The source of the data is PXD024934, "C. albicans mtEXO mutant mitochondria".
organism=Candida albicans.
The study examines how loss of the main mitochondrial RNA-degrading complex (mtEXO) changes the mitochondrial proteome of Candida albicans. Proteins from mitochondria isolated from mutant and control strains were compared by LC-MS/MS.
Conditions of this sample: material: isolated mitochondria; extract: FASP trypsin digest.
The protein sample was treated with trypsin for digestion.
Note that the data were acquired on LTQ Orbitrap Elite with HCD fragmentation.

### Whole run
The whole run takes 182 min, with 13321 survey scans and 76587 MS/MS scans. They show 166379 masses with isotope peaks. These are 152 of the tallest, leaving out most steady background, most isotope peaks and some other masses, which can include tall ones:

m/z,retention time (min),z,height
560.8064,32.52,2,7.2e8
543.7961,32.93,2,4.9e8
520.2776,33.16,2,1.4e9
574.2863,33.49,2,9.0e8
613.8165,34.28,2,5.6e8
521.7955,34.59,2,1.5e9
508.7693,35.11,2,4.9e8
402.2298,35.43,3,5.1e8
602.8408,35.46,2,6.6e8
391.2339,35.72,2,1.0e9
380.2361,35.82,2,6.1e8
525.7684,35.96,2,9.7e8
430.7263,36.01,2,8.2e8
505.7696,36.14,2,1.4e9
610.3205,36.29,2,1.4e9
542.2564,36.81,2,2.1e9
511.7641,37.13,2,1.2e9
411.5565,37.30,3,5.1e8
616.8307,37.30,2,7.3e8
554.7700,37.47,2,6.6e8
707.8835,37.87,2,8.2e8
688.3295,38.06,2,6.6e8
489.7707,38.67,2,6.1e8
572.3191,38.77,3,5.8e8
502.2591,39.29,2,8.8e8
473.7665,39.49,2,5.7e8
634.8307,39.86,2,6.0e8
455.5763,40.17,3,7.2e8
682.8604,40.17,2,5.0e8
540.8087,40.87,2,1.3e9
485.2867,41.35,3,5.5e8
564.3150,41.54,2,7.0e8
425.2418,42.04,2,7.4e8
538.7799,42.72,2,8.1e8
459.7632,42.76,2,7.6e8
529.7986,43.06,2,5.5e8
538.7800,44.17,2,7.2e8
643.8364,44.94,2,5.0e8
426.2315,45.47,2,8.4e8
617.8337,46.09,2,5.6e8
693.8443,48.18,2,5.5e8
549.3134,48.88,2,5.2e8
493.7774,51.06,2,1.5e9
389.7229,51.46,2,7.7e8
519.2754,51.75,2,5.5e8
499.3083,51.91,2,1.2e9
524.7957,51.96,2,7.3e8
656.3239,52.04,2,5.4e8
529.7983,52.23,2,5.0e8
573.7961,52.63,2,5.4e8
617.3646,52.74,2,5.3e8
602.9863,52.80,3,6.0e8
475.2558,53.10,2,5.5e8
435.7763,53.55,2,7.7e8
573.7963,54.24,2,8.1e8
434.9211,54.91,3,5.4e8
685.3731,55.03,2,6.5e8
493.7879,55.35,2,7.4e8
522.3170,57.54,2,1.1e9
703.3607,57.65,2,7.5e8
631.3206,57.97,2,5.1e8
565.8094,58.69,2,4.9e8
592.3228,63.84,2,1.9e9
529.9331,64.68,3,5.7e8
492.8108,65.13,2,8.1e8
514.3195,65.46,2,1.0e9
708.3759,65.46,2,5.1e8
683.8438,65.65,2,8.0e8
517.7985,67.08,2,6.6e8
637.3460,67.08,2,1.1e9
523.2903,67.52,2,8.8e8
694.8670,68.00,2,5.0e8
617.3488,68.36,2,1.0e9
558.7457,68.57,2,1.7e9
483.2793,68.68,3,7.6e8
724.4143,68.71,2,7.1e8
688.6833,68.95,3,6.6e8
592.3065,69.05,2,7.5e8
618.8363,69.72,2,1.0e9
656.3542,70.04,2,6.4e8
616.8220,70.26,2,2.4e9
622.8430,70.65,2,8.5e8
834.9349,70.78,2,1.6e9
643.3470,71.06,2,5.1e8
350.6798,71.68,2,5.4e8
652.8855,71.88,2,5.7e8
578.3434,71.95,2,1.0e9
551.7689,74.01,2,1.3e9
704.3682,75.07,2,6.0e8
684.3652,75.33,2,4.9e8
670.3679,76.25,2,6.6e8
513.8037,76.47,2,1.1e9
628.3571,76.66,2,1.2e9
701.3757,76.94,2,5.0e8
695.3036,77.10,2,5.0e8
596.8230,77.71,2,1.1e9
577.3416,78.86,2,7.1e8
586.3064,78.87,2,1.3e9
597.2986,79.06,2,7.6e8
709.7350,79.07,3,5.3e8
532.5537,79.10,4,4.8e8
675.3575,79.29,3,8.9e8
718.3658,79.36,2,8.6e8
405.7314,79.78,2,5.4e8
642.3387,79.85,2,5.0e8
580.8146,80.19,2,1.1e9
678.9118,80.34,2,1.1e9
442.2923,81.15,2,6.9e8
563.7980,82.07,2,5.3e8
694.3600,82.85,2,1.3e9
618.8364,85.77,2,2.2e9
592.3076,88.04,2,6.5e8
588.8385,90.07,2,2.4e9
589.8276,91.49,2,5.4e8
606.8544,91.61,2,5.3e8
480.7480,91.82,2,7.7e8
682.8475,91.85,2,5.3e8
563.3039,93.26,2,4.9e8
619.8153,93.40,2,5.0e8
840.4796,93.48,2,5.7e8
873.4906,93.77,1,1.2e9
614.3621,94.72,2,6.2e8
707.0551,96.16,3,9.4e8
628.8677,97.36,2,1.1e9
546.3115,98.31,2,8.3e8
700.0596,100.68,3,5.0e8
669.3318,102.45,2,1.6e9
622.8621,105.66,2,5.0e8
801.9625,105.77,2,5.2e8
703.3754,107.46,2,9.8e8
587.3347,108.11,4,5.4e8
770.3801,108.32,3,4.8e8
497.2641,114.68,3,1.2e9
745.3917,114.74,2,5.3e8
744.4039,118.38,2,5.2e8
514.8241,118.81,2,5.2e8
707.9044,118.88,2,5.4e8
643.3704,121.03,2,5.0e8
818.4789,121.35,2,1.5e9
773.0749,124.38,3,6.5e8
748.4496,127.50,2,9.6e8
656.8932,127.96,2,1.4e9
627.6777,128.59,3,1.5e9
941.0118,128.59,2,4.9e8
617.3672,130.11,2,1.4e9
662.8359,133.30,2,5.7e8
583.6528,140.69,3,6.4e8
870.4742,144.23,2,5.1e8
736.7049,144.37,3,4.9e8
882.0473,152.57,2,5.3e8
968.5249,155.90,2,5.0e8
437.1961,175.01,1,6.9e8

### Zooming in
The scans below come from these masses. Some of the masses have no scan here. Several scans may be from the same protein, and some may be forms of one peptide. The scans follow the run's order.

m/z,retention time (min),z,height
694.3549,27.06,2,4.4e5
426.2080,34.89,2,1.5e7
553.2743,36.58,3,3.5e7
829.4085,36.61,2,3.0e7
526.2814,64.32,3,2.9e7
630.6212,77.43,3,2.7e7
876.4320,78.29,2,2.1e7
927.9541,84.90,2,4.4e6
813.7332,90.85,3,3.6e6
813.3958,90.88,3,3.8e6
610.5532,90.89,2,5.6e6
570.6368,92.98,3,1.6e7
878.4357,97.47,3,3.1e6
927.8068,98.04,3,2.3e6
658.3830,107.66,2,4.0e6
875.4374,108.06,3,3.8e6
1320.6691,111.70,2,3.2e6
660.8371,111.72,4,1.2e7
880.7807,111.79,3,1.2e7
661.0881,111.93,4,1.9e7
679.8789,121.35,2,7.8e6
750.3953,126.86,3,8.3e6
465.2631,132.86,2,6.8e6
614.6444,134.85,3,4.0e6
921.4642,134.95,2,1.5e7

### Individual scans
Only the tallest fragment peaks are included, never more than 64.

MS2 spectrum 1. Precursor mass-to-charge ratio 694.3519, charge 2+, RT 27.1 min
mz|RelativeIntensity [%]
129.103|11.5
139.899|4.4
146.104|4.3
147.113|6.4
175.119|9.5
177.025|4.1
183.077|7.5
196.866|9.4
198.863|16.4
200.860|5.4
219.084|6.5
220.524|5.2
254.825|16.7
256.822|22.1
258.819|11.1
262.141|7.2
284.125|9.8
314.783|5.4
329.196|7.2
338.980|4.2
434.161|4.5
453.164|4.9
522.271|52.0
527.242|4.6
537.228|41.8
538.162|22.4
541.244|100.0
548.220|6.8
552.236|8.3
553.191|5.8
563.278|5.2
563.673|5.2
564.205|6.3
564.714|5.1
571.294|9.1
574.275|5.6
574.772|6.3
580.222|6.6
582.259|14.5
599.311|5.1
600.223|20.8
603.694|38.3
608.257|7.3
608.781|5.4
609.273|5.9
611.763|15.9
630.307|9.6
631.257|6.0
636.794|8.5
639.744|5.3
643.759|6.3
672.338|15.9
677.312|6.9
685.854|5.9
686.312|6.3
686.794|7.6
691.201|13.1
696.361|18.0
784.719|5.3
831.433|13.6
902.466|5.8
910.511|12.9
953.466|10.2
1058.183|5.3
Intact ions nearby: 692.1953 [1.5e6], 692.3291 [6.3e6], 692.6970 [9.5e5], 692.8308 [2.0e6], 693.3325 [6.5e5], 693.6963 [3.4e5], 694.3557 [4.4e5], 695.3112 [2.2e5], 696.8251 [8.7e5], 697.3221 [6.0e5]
First choice: none found

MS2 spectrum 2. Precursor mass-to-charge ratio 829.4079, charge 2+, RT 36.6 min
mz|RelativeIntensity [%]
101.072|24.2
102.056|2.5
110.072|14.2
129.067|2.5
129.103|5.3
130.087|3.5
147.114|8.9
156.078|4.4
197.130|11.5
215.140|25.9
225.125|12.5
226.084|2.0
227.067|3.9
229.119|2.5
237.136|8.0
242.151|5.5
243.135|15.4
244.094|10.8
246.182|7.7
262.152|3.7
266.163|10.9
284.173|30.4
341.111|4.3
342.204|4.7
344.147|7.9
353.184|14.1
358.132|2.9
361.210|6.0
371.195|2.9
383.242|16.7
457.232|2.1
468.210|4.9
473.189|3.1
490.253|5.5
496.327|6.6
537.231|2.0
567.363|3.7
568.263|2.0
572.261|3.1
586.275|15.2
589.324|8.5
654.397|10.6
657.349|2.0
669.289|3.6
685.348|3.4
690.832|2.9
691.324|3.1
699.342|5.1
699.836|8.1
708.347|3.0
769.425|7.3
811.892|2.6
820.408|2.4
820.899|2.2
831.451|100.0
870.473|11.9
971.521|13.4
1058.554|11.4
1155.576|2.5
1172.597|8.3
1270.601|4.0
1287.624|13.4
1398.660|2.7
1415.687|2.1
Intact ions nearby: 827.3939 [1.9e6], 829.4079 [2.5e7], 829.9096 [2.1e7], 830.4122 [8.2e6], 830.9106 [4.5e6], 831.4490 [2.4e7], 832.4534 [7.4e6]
First choice: ELQDNSTTDSAIVHK (prob. 0.99)
Assigned peaks: 101.072 -> immonium Q, 102.056 -> a1, 110.072 -> immonium H, 129.103 -> y1-H2O, 130.087 -> y1-NH3, 147.114 -> y1, 215.140 -> a2, 225.125 -> b2-H2O, 237.136 -> internal VH, 242.151 -> internal LQ, 243.135 -> b2, 244.094 -> internal QD, 266.163 -> y2-H2O, 284.173 -> y2, 353.184 -> b3-H2O, 371.195 -> b3, 383.242 -> y3, 468.210 -> b4-H2O, 496.327 -> y4, 567.363 -> y5, 654.397 -> y6, 669.289 -> b6-H2O, 699.342 -> y13-H2O 2+, 699.836 -> y13-NH3 2+, 708.347 -> y13 2+, 769.425 -> y7, 820.408 -> precursor-H2O 2+, 820.899 -> precursor-NH3 2+, 870.473 -> y8, 971.521 -> y9, 1058.554 -> y10, 1155.576 -> y11-NH3, 1172.597 -> y11, 1270.601 -> y12-NH3, 1287.624 -> y12, 1398.660 -> y13-NH3, 1415.687 -> y13

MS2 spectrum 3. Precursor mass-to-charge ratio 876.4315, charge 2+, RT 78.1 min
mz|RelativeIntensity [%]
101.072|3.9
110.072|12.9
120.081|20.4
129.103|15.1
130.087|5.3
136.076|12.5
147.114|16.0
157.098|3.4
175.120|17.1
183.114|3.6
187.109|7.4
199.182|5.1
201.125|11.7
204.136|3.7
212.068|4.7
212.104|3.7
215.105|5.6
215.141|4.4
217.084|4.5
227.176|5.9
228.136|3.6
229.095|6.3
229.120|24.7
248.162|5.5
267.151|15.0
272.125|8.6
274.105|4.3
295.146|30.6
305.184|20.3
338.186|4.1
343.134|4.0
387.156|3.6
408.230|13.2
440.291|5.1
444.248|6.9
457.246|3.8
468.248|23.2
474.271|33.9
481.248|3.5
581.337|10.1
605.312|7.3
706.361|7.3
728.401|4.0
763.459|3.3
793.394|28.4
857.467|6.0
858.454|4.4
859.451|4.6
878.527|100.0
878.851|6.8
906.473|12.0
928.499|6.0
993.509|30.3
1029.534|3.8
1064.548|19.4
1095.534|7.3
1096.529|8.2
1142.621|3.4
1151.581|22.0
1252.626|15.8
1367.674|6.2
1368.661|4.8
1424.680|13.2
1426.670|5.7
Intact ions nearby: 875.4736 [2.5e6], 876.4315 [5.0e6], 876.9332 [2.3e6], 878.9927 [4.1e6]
First choice: IDVGDTSASLSTMPTTR (prob. 0.99)
Assigned peaks: 175.120 -> y1, 201.125 -> a2, 229.120 -> b2, 272.125 -> internal DVG, 274.105 -> internal GDT, 387.156 -> internal DVGD, 457.246 -> y4-NH3, 474.271 -> y4, 605.312 -> y5, 706.361 -> y6, 793.394 -> y7, 906.473 -> y8, 993.509 -> y9, 1064.548 -> y10, 1151.581 -> y11, 1252.626 -> y12, 1424.680 -> y14

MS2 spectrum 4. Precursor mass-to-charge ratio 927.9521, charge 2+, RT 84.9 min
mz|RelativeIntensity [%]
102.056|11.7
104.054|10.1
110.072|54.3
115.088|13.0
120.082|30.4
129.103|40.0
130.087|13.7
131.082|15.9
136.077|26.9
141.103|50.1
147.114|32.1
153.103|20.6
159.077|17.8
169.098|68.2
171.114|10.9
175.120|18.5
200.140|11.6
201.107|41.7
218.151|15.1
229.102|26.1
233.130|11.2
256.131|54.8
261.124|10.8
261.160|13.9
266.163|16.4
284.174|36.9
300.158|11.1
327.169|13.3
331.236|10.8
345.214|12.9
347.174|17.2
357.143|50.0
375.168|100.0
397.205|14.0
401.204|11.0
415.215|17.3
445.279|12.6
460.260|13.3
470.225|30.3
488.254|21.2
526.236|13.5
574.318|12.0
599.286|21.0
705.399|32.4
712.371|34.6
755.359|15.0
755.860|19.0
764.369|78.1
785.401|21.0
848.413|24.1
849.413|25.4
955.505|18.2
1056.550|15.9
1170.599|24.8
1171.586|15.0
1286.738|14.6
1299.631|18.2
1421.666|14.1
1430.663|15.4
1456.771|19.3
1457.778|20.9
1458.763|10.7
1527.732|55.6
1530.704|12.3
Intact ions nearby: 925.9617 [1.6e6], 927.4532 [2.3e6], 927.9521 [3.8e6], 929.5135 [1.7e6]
First choice: SAPAPMENTGIEQLMHK at M+1 (prob. 0.99)
Assigned peaks: 102.056 -> immonium E, 104.054 -> immonium M, 110.072 -> immonium H, 129.103 -> y1-H2O, 130.087 -> y1-NH3, 131.082 -> a2, 147.114 -> y1, 159.077 -> b2, 256.131 -> b3, 266.163 -> y2-H2O, 284.174 -> y2, 300.158 -> internal GIE, 327.169 -> b4, 397.205 -> y3-H2O, 401.204 -> internal TGIE, 415.215 -> y3, 526.236 -> internal PAPME, 755.359 -> y13-H2O 2+, 755.860 -> y13-NH3 2+, 764.369 -> y13 2+, 785.401 -> y6, 848.413 -> y15 2+, 955.505 -> y8, 1056.550 -> y9, 1170.599 -> y10, 1299.631 -> y11, 1421.666 -> b14-H2O, 1430.663 -> y12, 1527.732 -> y13

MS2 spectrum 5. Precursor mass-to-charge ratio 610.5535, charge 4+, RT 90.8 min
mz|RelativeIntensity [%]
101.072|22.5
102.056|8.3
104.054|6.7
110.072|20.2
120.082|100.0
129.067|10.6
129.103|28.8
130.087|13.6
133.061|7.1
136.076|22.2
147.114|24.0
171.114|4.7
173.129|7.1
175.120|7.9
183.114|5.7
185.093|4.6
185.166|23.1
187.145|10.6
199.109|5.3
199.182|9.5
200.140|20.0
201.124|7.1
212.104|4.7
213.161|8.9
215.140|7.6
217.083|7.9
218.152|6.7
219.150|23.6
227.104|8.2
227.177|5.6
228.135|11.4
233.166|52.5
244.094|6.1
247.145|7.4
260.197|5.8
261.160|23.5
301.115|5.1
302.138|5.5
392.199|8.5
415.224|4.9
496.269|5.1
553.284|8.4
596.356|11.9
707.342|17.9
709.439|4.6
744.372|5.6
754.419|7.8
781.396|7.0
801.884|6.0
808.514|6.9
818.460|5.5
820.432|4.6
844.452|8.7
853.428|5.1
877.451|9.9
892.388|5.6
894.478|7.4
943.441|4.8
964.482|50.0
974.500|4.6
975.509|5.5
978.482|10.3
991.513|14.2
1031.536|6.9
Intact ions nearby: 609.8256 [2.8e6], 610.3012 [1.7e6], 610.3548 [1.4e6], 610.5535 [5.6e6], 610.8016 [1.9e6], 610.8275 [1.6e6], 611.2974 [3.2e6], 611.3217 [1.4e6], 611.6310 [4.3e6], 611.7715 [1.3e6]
First choice: VINPEIDEYDKHGTMC[Carbamidomethyl]LYIK at M+1 (prob. 0.75)
Assigned peaks: 102.056 -> immonium E, 104.054 -> immonium M, 110.072 -> immonium H, 129.103 -> y1-H2O, 130.087 -> y1-NH3, 136.076 -> immonium Y, 147.114 -> y1, 185.166 -> a2, 213.161 -> b2, 260.197 -> y2, 781.396 -> b7, 943.441 -> y15 2+

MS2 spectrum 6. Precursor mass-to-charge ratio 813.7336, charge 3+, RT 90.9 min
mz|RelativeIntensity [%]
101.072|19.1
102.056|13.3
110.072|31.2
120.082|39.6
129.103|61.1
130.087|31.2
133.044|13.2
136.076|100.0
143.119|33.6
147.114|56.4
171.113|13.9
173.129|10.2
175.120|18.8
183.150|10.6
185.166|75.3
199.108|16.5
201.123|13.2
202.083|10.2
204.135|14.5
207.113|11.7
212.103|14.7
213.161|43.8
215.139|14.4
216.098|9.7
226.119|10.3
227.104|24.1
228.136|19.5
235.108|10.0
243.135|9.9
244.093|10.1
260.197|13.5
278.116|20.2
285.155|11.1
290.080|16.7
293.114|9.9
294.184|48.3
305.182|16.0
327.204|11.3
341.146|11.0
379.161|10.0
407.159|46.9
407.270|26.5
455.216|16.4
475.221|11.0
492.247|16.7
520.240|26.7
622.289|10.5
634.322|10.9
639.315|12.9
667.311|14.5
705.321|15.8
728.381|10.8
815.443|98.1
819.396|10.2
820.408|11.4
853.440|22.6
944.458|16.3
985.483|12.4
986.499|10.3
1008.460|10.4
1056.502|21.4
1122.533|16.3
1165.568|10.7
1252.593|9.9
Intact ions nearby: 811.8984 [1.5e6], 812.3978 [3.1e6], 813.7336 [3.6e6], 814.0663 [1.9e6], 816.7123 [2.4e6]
First choice: VINPEIDEYDKHGTMC[Carbamidomethyl]LYIK at M+1 (prob. 0.90)
Assigned peaks: 102.056 -> immonium E, 110.072 -> immonium H, 129.103 -> y1-H2O, 130.087 -> y1-NH3, 133.044 -> immonium C(cam), 136.076 -> immonium Y, 147.114 -> y1, 185.166 -> a2, 213.161 -> b2, 260.197 -> y2, 327.204 -> b3, 341.146 -> internal NPE, 455.216 -> internal PEID, 985.483 -> y8, 1008.460 -> b17 2+, 1056.502 -> y17 2+, 1122.533 -> y9

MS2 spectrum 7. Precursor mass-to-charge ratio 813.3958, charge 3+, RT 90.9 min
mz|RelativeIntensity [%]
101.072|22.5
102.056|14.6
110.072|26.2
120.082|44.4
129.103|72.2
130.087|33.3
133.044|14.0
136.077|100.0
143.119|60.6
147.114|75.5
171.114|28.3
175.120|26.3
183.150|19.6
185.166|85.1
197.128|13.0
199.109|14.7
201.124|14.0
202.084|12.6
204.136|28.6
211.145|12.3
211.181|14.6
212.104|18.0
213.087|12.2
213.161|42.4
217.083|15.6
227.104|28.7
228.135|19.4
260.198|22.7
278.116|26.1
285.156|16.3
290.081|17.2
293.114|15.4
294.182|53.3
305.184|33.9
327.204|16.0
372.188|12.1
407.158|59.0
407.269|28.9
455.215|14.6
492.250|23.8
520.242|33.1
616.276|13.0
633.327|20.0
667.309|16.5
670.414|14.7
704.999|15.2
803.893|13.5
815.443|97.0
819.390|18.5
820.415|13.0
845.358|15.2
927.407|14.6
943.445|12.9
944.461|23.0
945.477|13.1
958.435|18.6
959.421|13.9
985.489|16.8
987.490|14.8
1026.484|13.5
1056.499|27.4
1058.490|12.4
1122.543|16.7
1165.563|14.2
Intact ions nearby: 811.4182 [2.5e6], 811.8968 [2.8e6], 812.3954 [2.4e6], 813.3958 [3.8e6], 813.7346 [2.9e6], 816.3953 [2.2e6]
First choice: VINPEIDEYDKHGTMC[Carbamidomethyl]LYIK (prob. 0.90)
Assigned peaks: 102.056 -> immonium E, 110.072 -> immonium H, 129.103 -> y1-H2O, 130.087 -> y1-NH3, 133.044 -> immonium C(cam), 136.077 -> immonium Y, 147.114 -> y1, 185.166 -> a2, 213.161 -> b2, 260.198 -> y2, 327.204 -> b3, 455.215 -> internal PEID, 943.445 -> y15 2+, 985.489 -> y8, 1056.499 -> y17 2+, 1122.543 -> y9

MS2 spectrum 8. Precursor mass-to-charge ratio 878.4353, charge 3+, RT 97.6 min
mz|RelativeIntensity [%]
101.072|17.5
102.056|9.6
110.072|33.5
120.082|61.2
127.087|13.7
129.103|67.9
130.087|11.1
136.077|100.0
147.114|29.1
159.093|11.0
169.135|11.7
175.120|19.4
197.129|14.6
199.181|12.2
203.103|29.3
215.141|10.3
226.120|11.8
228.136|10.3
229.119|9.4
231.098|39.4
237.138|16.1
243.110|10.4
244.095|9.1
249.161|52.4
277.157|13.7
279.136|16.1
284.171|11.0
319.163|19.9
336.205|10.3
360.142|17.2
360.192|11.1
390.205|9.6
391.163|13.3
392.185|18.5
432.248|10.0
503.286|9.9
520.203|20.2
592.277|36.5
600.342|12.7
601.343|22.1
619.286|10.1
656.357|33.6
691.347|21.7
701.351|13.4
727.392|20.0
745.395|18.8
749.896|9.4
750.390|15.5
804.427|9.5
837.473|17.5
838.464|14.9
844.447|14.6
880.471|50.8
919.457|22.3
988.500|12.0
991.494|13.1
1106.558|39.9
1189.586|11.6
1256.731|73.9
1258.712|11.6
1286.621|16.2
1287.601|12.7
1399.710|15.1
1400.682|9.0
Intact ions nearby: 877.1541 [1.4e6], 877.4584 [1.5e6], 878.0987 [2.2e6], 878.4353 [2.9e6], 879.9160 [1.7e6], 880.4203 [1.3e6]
First choice: no peptide assigned

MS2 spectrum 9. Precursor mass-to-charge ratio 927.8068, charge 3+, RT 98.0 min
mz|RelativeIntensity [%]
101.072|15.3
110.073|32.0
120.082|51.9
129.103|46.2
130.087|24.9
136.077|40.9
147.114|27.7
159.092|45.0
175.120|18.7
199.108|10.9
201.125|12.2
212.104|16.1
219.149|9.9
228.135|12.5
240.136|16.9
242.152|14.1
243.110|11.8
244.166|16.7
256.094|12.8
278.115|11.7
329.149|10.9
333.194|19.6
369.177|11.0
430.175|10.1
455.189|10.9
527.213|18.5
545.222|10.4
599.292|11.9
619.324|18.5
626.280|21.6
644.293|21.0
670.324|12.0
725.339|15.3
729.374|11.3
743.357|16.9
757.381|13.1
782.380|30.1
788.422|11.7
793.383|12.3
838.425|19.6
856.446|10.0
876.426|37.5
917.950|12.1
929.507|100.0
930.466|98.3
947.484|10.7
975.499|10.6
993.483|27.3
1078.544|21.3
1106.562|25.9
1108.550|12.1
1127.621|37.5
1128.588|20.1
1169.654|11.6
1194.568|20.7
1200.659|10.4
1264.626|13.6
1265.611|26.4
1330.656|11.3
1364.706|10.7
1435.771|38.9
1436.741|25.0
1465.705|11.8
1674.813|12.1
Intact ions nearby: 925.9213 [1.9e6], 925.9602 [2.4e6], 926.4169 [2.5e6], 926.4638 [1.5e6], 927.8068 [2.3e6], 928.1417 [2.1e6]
First choice: RVSFEYPNLPNQDEYTNLVEKPK at M+1 (prob. 0.80)
Assigned peaks: 101.072 -> immonium Q, 120.082 -> immonium F, 129.103 -> y1-H2O, 130.087 -> y1-NH3, 136.077 -> immonium Y, 147.114 -> y1, 242.152 -> y4-H2O 2+, 244.166 -> y2, 455.189 -> internal PNQD, 527.213 -> internal SFEY, 619.324 -> b5, 782.380 -> b6, 993.483 -> b8, 1106.562 -> b9, 1674.813 -> y14

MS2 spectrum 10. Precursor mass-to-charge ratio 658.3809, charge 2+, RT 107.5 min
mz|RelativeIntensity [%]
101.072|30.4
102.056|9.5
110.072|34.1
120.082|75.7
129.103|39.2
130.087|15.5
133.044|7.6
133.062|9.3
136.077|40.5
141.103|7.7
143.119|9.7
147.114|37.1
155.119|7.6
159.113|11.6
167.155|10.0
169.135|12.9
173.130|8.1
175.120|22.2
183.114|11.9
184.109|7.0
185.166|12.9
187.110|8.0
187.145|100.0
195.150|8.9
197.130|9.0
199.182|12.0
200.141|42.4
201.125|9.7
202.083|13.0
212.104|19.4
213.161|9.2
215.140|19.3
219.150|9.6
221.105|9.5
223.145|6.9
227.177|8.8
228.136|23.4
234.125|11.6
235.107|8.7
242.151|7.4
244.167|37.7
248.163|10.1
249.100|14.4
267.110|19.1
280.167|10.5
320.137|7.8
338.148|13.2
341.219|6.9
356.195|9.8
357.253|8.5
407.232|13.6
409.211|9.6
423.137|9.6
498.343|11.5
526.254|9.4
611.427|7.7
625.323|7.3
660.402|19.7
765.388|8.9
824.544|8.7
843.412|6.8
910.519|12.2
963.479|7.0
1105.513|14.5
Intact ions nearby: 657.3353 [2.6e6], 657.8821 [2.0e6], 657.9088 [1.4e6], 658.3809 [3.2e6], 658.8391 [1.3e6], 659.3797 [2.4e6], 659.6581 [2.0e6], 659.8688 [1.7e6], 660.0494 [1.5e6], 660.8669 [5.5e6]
First choice: none found

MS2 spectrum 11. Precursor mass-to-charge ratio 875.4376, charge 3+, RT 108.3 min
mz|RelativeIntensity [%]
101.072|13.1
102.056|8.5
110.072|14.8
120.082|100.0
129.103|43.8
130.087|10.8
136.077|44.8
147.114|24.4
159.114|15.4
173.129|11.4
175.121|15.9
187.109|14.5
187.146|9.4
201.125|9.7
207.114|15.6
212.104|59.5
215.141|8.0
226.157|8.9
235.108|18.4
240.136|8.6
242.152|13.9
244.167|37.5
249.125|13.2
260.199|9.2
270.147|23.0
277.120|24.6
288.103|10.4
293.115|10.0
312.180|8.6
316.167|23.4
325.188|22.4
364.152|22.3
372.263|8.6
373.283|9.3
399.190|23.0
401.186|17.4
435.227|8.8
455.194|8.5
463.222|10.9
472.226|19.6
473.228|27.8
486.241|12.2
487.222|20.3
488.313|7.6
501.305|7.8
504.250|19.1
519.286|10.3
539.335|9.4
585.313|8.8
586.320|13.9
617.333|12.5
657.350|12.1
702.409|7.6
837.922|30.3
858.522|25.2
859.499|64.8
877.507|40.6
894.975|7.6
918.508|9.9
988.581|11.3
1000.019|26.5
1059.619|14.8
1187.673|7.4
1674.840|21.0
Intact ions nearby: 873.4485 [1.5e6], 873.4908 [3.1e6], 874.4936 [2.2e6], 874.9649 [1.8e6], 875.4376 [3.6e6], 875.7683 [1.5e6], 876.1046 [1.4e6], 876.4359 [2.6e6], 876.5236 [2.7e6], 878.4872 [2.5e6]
First choice: VSFEYPNLPNQDEYTNLVEKPK (prob. 0.90)
Assigned peaks: 101.072 -> immonium Q, 102.056 -> immonium E, 120.082 -> immonium F, 129.103 -> y1-H2O, 130.087 -> y1-NH3, 136.077 -> immonium Y, 147.114 -> y1, 159.114 -> a2, 187.109 -> b2, 226.157 -> y2-H2O, 242.152 -> y4-H2O 2+, 244.167 -> y2, 316.167 -> b3-H2O, 325.188 -> internal PNL, 364.152 -> internal SFE, 372.263 -> y3, 435.227 -> a4, 455.194 -> internal PNQD, 463.222 -> b4, 501.305 -> y4, 837.922 -> y14 2+, 1000.019 -> y17 2+, 1674.840 -> y14

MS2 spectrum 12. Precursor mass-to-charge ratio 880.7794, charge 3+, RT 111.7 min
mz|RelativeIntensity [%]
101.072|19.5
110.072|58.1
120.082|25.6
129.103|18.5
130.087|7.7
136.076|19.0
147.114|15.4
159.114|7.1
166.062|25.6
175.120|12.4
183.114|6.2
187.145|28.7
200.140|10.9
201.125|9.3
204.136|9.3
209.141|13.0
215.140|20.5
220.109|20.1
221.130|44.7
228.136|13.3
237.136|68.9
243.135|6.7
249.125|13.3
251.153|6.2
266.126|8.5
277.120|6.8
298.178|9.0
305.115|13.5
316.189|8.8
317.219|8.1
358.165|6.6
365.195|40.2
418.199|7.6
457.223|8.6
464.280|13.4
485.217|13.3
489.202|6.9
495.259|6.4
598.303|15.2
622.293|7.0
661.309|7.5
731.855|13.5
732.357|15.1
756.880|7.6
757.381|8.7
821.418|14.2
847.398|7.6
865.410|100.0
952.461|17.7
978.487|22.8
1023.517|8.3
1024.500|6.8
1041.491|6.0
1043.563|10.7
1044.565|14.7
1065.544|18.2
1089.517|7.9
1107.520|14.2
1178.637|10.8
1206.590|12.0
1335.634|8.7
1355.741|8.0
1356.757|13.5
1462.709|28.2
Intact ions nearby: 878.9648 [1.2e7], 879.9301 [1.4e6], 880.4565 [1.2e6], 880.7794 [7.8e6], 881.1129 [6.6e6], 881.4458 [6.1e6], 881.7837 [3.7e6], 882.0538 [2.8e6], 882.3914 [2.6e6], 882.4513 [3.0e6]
First choice: VHQVLEDMIIPSYHIPGTDQYGK (prob. 0.99)
Assigned peaks: 101.072 -> immonium Q, 110.072 -> immonium H, 129.103 -> y1-H2O, 130.087 -> y1-NH3, 136.076 -> immonium Y, 147.114 -> y1, 200.140 -> internal QV-CO, 204.136 -> y2, 209.141 -> a2, 215.140 -> internal LE-CO, 228.136 -> internal QV, 237.136 -> b2, 243.135 -> internal LE, 251.153 -> internal HI, 266.126 -> internal HQ, 298.178 -> internal IPS, 358.165 -> internal LED, 365.195 -> b3, 485.217 -> internal PSYH, 489.202 -> internal LEDM, 495.259 -> y4, 598.303 -> internal PSYHI, 731.855 -> y13 2+, 732.357 -> y13 2+ iso1, 821.418 -> b7, 847.398 -> y8-H2O, 865.410 -> y8, 952.461 -> b8, 978.487 -> y9, 1065.544 -> b9, 1178.637 -> b10, 1462.709 -> y13

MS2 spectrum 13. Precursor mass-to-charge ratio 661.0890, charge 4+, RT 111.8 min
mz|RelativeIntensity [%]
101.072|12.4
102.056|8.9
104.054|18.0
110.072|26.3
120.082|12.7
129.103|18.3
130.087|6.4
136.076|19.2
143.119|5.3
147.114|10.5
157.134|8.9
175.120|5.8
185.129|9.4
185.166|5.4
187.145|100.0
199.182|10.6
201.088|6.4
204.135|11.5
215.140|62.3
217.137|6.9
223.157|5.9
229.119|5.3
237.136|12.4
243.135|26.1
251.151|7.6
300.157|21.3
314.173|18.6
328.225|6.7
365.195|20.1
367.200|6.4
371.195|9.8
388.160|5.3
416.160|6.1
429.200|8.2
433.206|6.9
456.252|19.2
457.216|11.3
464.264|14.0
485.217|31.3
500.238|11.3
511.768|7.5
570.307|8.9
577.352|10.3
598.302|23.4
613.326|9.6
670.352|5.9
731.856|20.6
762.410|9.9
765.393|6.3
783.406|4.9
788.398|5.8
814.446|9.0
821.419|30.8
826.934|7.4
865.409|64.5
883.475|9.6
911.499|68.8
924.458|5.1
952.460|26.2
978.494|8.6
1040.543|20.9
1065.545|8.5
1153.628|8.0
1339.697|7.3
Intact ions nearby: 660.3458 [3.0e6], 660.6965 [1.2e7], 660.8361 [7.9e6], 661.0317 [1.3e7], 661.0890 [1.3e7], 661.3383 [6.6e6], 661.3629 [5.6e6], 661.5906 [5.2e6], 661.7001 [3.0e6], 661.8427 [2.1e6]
First choice: VHQVLEDMIIPSYHIPGTDQYGK at M+1 (prob. 0.99)
Assigned peaks: 101.072 -> immonium Q, 102.056 -> immonium E, 104.054 -> immonium M, 110.072 -> immonium H, 129.103 -> y1-H2O, 130.087 -> y1-NH3, 136.076 -> immonium Y, 147.114 -> y1, 204.135 -> y2, 237.136 -> b2, 365.195 -> b3, 367.200 -> y3, 433.206 -> y8 2+, 464.264 -> b4, 485.217 -> internal PSYH, 577.352 -> b5, 598.302 -> internal PSYHI, 731.856 -> y13 2+, 788.398 -> y14 2+, 821.419 -> b7, 865.409 -> y8, 952.460 -> b8, 978.494 -> y9, 1065.545 -> b9

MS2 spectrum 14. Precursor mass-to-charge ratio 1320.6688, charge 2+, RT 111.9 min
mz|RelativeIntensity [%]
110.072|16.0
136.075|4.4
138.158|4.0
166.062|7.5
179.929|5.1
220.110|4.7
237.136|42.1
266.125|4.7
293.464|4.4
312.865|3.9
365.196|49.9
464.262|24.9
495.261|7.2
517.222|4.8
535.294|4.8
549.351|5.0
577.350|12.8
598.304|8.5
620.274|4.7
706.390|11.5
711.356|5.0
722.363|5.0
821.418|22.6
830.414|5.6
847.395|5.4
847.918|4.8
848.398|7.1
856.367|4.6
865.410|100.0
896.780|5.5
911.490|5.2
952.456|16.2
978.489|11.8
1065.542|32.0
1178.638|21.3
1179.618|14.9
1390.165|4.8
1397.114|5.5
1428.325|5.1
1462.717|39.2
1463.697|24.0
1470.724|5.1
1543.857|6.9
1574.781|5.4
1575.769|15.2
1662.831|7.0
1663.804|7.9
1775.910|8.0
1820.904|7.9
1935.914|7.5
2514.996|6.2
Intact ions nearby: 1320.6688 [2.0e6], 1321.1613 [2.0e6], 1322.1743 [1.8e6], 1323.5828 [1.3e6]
Same neutral mass as scan 12, at another charge and at about the same time. Recurring here: that scan's b7, b8, b9, b10, y4, y8, y9 and y13.
First choice: VHQVLEDMIIPSYHIPGTDQYGK (prob. 0.99)
Assigned peaks: 110.072 -> immonium H, 136.075 -> immonium Y, 237.136 -> b2, 266.125 -> internal HQ, 365.196 -> b3, 464.262 -> b4, 495.261 -> y4, 549.351 -> a5, 577.350 -> b5, 598.304 -> internal PSYHI, 706.390 -> b6, 821.418 -> b7, 847.395 -> y8-H2O, 865.410 -> y8, 952.456 -> b8, 978.489 -> y9, 1065.542 -> b9, 1178.638 -> b10, 1462.717 -> y13, 1575.769 -> y14, 1662.831 -> b14, 1775.910 -> b15

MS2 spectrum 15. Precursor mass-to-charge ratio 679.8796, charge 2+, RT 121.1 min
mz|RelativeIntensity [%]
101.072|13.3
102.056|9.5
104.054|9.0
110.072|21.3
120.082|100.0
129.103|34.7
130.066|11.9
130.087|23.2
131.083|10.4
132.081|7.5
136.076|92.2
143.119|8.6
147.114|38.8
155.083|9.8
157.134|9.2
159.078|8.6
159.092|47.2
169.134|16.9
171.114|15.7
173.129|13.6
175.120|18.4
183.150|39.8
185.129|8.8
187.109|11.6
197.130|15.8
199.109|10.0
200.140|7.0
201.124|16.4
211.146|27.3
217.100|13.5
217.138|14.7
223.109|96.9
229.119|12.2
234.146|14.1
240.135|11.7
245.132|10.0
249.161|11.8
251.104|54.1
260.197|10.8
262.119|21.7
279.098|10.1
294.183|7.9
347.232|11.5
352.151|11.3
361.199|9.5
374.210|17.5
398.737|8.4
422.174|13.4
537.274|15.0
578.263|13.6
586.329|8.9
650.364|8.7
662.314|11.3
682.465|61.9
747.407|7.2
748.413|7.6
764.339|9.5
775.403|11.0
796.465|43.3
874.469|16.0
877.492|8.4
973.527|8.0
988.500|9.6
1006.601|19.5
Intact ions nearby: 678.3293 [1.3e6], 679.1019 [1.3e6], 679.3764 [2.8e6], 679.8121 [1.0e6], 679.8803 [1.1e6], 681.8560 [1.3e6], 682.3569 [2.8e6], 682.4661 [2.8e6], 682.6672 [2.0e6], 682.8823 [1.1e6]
First choice: SYTPLPLYYLK at M+1 (prob. 0.99)
Assigned peaks: 129.103 -> y1-H2O, 130.087 -> y1-NH3, 136.076 -> immonium Y, 147.114 -> y1, 223.109 -> a2, 251.104 -> b2, 260.197 -> y2, 352.151 -> b3, 374.210 -> internal PLY, 398.737 -> y6 2+, 537.274 -> internal PLYY, 586.329 -> y4, 747.407 -> internal PLPLYY, 748.413 -> internal PLPLYY iso1, 796.465 -> y6, 1006.601 -> y8

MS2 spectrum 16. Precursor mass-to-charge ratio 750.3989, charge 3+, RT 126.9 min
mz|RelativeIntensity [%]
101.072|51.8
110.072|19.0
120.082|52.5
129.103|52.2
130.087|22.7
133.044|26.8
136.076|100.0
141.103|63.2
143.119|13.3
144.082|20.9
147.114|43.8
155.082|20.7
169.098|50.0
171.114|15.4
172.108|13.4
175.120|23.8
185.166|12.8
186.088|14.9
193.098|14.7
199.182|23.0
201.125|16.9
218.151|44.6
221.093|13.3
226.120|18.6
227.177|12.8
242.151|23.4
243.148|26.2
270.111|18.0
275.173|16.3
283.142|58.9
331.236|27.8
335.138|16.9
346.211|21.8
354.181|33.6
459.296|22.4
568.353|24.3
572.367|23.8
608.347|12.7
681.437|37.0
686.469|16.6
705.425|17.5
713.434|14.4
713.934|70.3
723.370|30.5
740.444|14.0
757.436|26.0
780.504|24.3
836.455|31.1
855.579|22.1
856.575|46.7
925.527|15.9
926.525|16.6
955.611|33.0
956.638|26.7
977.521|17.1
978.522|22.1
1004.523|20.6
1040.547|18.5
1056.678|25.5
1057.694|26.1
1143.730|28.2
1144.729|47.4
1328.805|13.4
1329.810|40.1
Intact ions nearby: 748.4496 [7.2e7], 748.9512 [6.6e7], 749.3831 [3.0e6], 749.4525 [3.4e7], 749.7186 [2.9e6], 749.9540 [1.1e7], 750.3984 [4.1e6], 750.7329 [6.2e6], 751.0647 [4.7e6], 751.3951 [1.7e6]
First choice: KPASLAIVC[Carbamidomethyl]GPDGFIDYVAGAK (prob. 0.99)
Assigned peaks: 120.082 -> immonium F, 129.103 -> y1-H2O, 130.087 -> y1-NH3, 133.044 -> immonium C(cam), 136.076 -> immonium Y, 147.114 -> y1, 201.125 -> y2-NH3, 218.151 -> y2, 270.111 -> internal GPD, 275.173 -> y3, 346.211 -> y4, 568.353 -> b6, 608.347 -> y6, 681.437 -> b7, 723.370 -> y7, 780.504 -> b8, 836.455 -> y8, 1040.547 -> y10

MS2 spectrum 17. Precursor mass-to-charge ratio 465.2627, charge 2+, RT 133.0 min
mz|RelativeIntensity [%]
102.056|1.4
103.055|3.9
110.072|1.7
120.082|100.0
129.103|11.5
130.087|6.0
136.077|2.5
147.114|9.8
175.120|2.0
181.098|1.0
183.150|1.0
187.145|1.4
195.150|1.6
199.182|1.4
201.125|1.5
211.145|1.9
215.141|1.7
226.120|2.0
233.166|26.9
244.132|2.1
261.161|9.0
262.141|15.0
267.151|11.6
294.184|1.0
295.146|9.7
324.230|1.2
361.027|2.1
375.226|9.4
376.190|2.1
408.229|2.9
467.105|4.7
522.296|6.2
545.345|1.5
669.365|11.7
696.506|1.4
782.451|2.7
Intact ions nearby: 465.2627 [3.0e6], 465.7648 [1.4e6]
First choice: FLFFLDK (prob. 0.99)
Assigned peaks: 120.082 -> immonium F, 129.103 -> y1-H2O, 130.087 -> y1-NH3, 147.114 -> y1, 233.166 -> a2, 244.132 -> y2-H2O, 261.161 -> b2, 262.141 -> y2, 267.151 -> internal FF-CO, 295.146 -> internal FF, 375.226 -> y3, 376.190 -> internal FLD, 408.229 -> b3, 522.296 -> y4, 669.365 -> y5, 782.451 -> y6

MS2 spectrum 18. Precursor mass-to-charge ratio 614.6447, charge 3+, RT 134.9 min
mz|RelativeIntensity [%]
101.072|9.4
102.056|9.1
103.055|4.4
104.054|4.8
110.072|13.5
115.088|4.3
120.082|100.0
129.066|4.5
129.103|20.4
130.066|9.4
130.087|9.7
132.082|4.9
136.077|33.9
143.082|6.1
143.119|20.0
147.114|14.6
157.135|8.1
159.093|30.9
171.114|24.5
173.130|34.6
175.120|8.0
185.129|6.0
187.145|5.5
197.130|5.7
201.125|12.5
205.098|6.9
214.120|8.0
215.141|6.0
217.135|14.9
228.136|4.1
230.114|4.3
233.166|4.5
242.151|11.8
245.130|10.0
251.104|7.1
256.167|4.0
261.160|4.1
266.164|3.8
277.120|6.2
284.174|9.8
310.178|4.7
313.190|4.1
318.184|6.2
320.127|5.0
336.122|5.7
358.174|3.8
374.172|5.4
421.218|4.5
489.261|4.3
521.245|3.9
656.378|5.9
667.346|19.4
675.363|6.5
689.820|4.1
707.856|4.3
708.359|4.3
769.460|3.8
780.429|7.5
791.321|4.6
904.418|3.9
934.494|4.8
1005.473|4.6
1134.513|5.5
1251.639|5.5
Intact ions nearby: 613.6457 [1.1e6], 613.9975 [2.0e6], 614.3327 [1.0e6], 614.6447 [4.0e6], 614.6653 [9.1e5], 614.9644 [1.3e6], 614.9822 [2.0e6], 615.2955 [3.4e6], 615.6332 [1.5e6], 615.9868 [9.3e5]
First choice: TVGDFELNWITQQYK (prob. 0.90)
Assigned peaks: 101.072 -> immonium Q, 102.056 -> immonium E, 120.082 -> immonium F, 129.103 -> y1-H2O, 130.087 -> y1-NH3, 136.077 -> immonium Y, 147.114 -> y1, 159.093 -> immonium W, 173.130 -> a2, 187.145 -> internal IT-CO, 197.130 -> internal IT-H2O, 201.125 -> b2, 215.141 -> internal IT, 228.136 -> internal LN, 230.114 -> internal TQ, 277.120 -> internal FE, 310.178 -> y2, 320.127 -> internal GDF, 358.174 -> internal TQQ, 667.346 -> y5, 780.429 -> y6
Further peaks fit a co-eluting peptide: VAAAIYGDFYLHSTIAK, 3+, precursor 614.00. Ions: 171.114 -> b2, 242.151 -> b3, 313.190 -> b4, 656.378 -> y6, 769.460 -> y7, 1251.639 -> y11

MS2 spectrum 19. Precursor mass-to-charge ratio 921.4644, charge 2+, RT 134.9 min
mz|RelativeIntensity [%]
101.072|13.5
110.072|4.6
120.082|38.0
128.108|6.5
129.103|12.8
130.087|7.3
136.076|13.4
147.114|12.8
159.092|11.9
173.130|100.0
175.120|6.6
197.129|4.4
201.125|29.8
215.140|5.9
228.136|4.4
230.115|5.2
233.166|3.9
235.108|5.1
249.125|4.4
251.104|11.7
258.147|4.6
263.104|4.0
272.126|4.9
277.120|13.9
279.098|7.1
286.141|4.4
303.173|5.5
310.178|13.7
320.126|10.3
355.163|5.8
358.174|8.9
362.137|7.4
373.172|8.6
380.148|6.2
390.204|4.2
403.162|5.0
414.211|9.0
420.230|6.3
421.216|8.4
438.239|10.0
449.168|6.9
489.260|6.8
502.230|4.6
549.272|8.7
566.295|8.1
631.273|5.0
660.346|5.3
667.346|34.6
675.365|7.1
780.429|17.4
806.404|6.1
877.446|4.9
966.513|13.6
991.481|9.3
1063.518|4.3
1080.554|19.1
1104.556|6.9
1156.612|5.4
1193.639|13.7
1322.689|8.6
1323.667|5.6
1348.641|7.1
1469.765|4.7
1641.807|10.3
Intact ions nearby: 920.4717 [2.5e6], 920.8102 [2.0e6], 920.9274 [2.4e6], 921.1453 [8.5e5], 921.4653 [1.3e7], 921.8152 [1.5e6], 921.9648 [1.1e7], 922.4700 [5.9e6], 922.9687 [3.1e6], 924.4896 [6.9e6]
Same neutral mass as scan 18, at another charge and at about the same time. Recurring here: that scan's b2, y1, y2, y5 and y6.
First choice: TVGDFELNWITQQYK (prob. 0.99)
Assigned peaks: 101.072 -> immonium Q, 120.082 -> immonium F, 129.103 -> y1-H2O, 130.087 -> y1-NH3, 136.076 -> immonium Y, 147.114 -> y1, 159.092 -> immonium W, 173.130 -> a2, 197.129 -> internal IT-H2O, 201.125 -> b2, 215.140 -> internal IT, 228.136 -> internal LN, 230.115 -> internal TQ, 235.108 -> internal DF-CO, 249.125 -> internal FE-CO, 258.147 -> b3, 263.104 -> internal DF, 272.126 -> internal VGD, 277.120 -> internal FE, 310.178 -> y2, 320.126 -> internal GDF, 355.163 -> b4-H2O, 358.174 -> internal TQQ, 373.172 -> b4, 390.204 -> internal FEL, 420.230 -> y3-H2O, 421.216 -> y3-NH3, 438.239 -> y3, 449.168 -> internal GDFE, 502.230 -> b5-H2O, 549.272 -> y4-NH3, 566.295 -> y4, 631.273 -> b6-H2O, 667.346 -> y5, 780.429 -> y6, 966.513 -> y7, 1063.518 -> y8-NH3, 1080.554 -> y8, 1193.639 -> y9, 1322.689 -> y10, 1469.765 -> y11, 1641.807 -> y13
Further peaks fit a co-eluting peptide: DYTLDELNAMSVWQR, 2+, precursor 920.93. Ions: 175.120 -> y1, 279.098 -> b2, 380.148 -> b3, 489.260 -> y3, 675.365 -> y5, 806.404 -> y6, 877.446 -> y7, 991.481 -> y8, 1348.641 -> y11

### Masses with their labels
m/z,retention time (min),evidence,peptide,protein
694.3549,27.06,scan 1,no label,-
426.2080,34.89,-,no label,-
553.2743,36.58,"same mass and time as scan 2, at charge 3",ELQDNSTTDSAIVHK,LAG1
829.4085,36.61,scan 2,ELQDNSTTDSAIVHK,LAG1
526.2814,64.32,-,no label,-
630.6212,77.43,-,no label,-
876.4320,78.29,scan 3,IDVGDTSASLSTMPTTR,LAG1
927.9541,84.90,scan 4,SAPAPMENTGIEQLMHK at M+1,Oxidoreductase (Q5AG85)
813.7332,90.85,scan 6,VINPEIDEYDKHGTMC[Carbamidomethyl]LYIK at M+1,Oxidoreductase (Q5AG85)
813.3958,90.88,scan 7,VINPEIDEYDKHGTMC[Carbamidomethyl]LYIK,Oxidoreductase (Q5AG85)
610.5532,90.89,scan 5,VINPEIDEYDKHGTMC[Carbamidomethyl]LYIK at M+1 (uncertain),"Oxidoreductase (Q5AG85), if the peptide is right"
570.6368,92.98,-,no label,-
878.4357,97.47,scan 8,no label,-
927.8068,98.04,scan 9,RVSFEYPNLPNQDEYTNLVEKPK at M+1 (uncertain),"Oxidoreductase (Q5AG85), if the peptide is right"
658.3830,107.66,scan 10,no label,-
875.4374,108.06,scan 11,VSFEYPNLPNQDEYTNLVEKPK,Oxidoreductase (Q5AG85)
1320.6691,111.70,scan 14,VHQVLEDMIIPSYHIPGTDQYGK,LAG1
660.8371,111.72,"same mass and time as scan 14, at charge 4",VHQVLEDMIIPSYHIPGTDQYGK,LAG1
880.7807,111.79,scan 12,VHQVLEDMIIPSYHIPGTDQYGK,LAG1
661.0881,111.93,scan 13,VHQVLEDMIIPSYHIPGTDQYGK at M+1,LAG1
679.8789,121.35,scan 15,SYTPLPLYYLK at M+1,Oxidoreductase (Q5AG85)
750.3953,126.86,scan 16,KPASLAIVC[Carbamidomethyl]GPDGFIDYVAGAK,Oxidoreductase (Q5AG85)
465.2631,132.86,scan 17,FLFFLDK,Oxidoreductase (Q5AG85)
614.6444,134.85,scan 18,TVGDFELNWITQQYK,LAG1
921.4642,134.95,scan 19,TVGDFELNWITQQYK,LAG1

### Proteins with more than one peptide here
- Scans 2, 3, 12, 13, 14, 18 and 19: 4 peptides of Sphingosine N-acyltransferase (LAG1, Q5A879). These scans cover residues 26-42, 54-68, 105-127 and 334-348 of its 412 residues.
- Scans 4, 6, 7, 11, 15, 16 and 17: 6 peptides of Oxidoreductase (CAALFM_C502740WA, Q5AG85). These scans cover residues 73-89, 103-124, 232-242, 257-276, 393-399 and 507-528 of its 555 residues. Scans 5 and 9 may belong here too.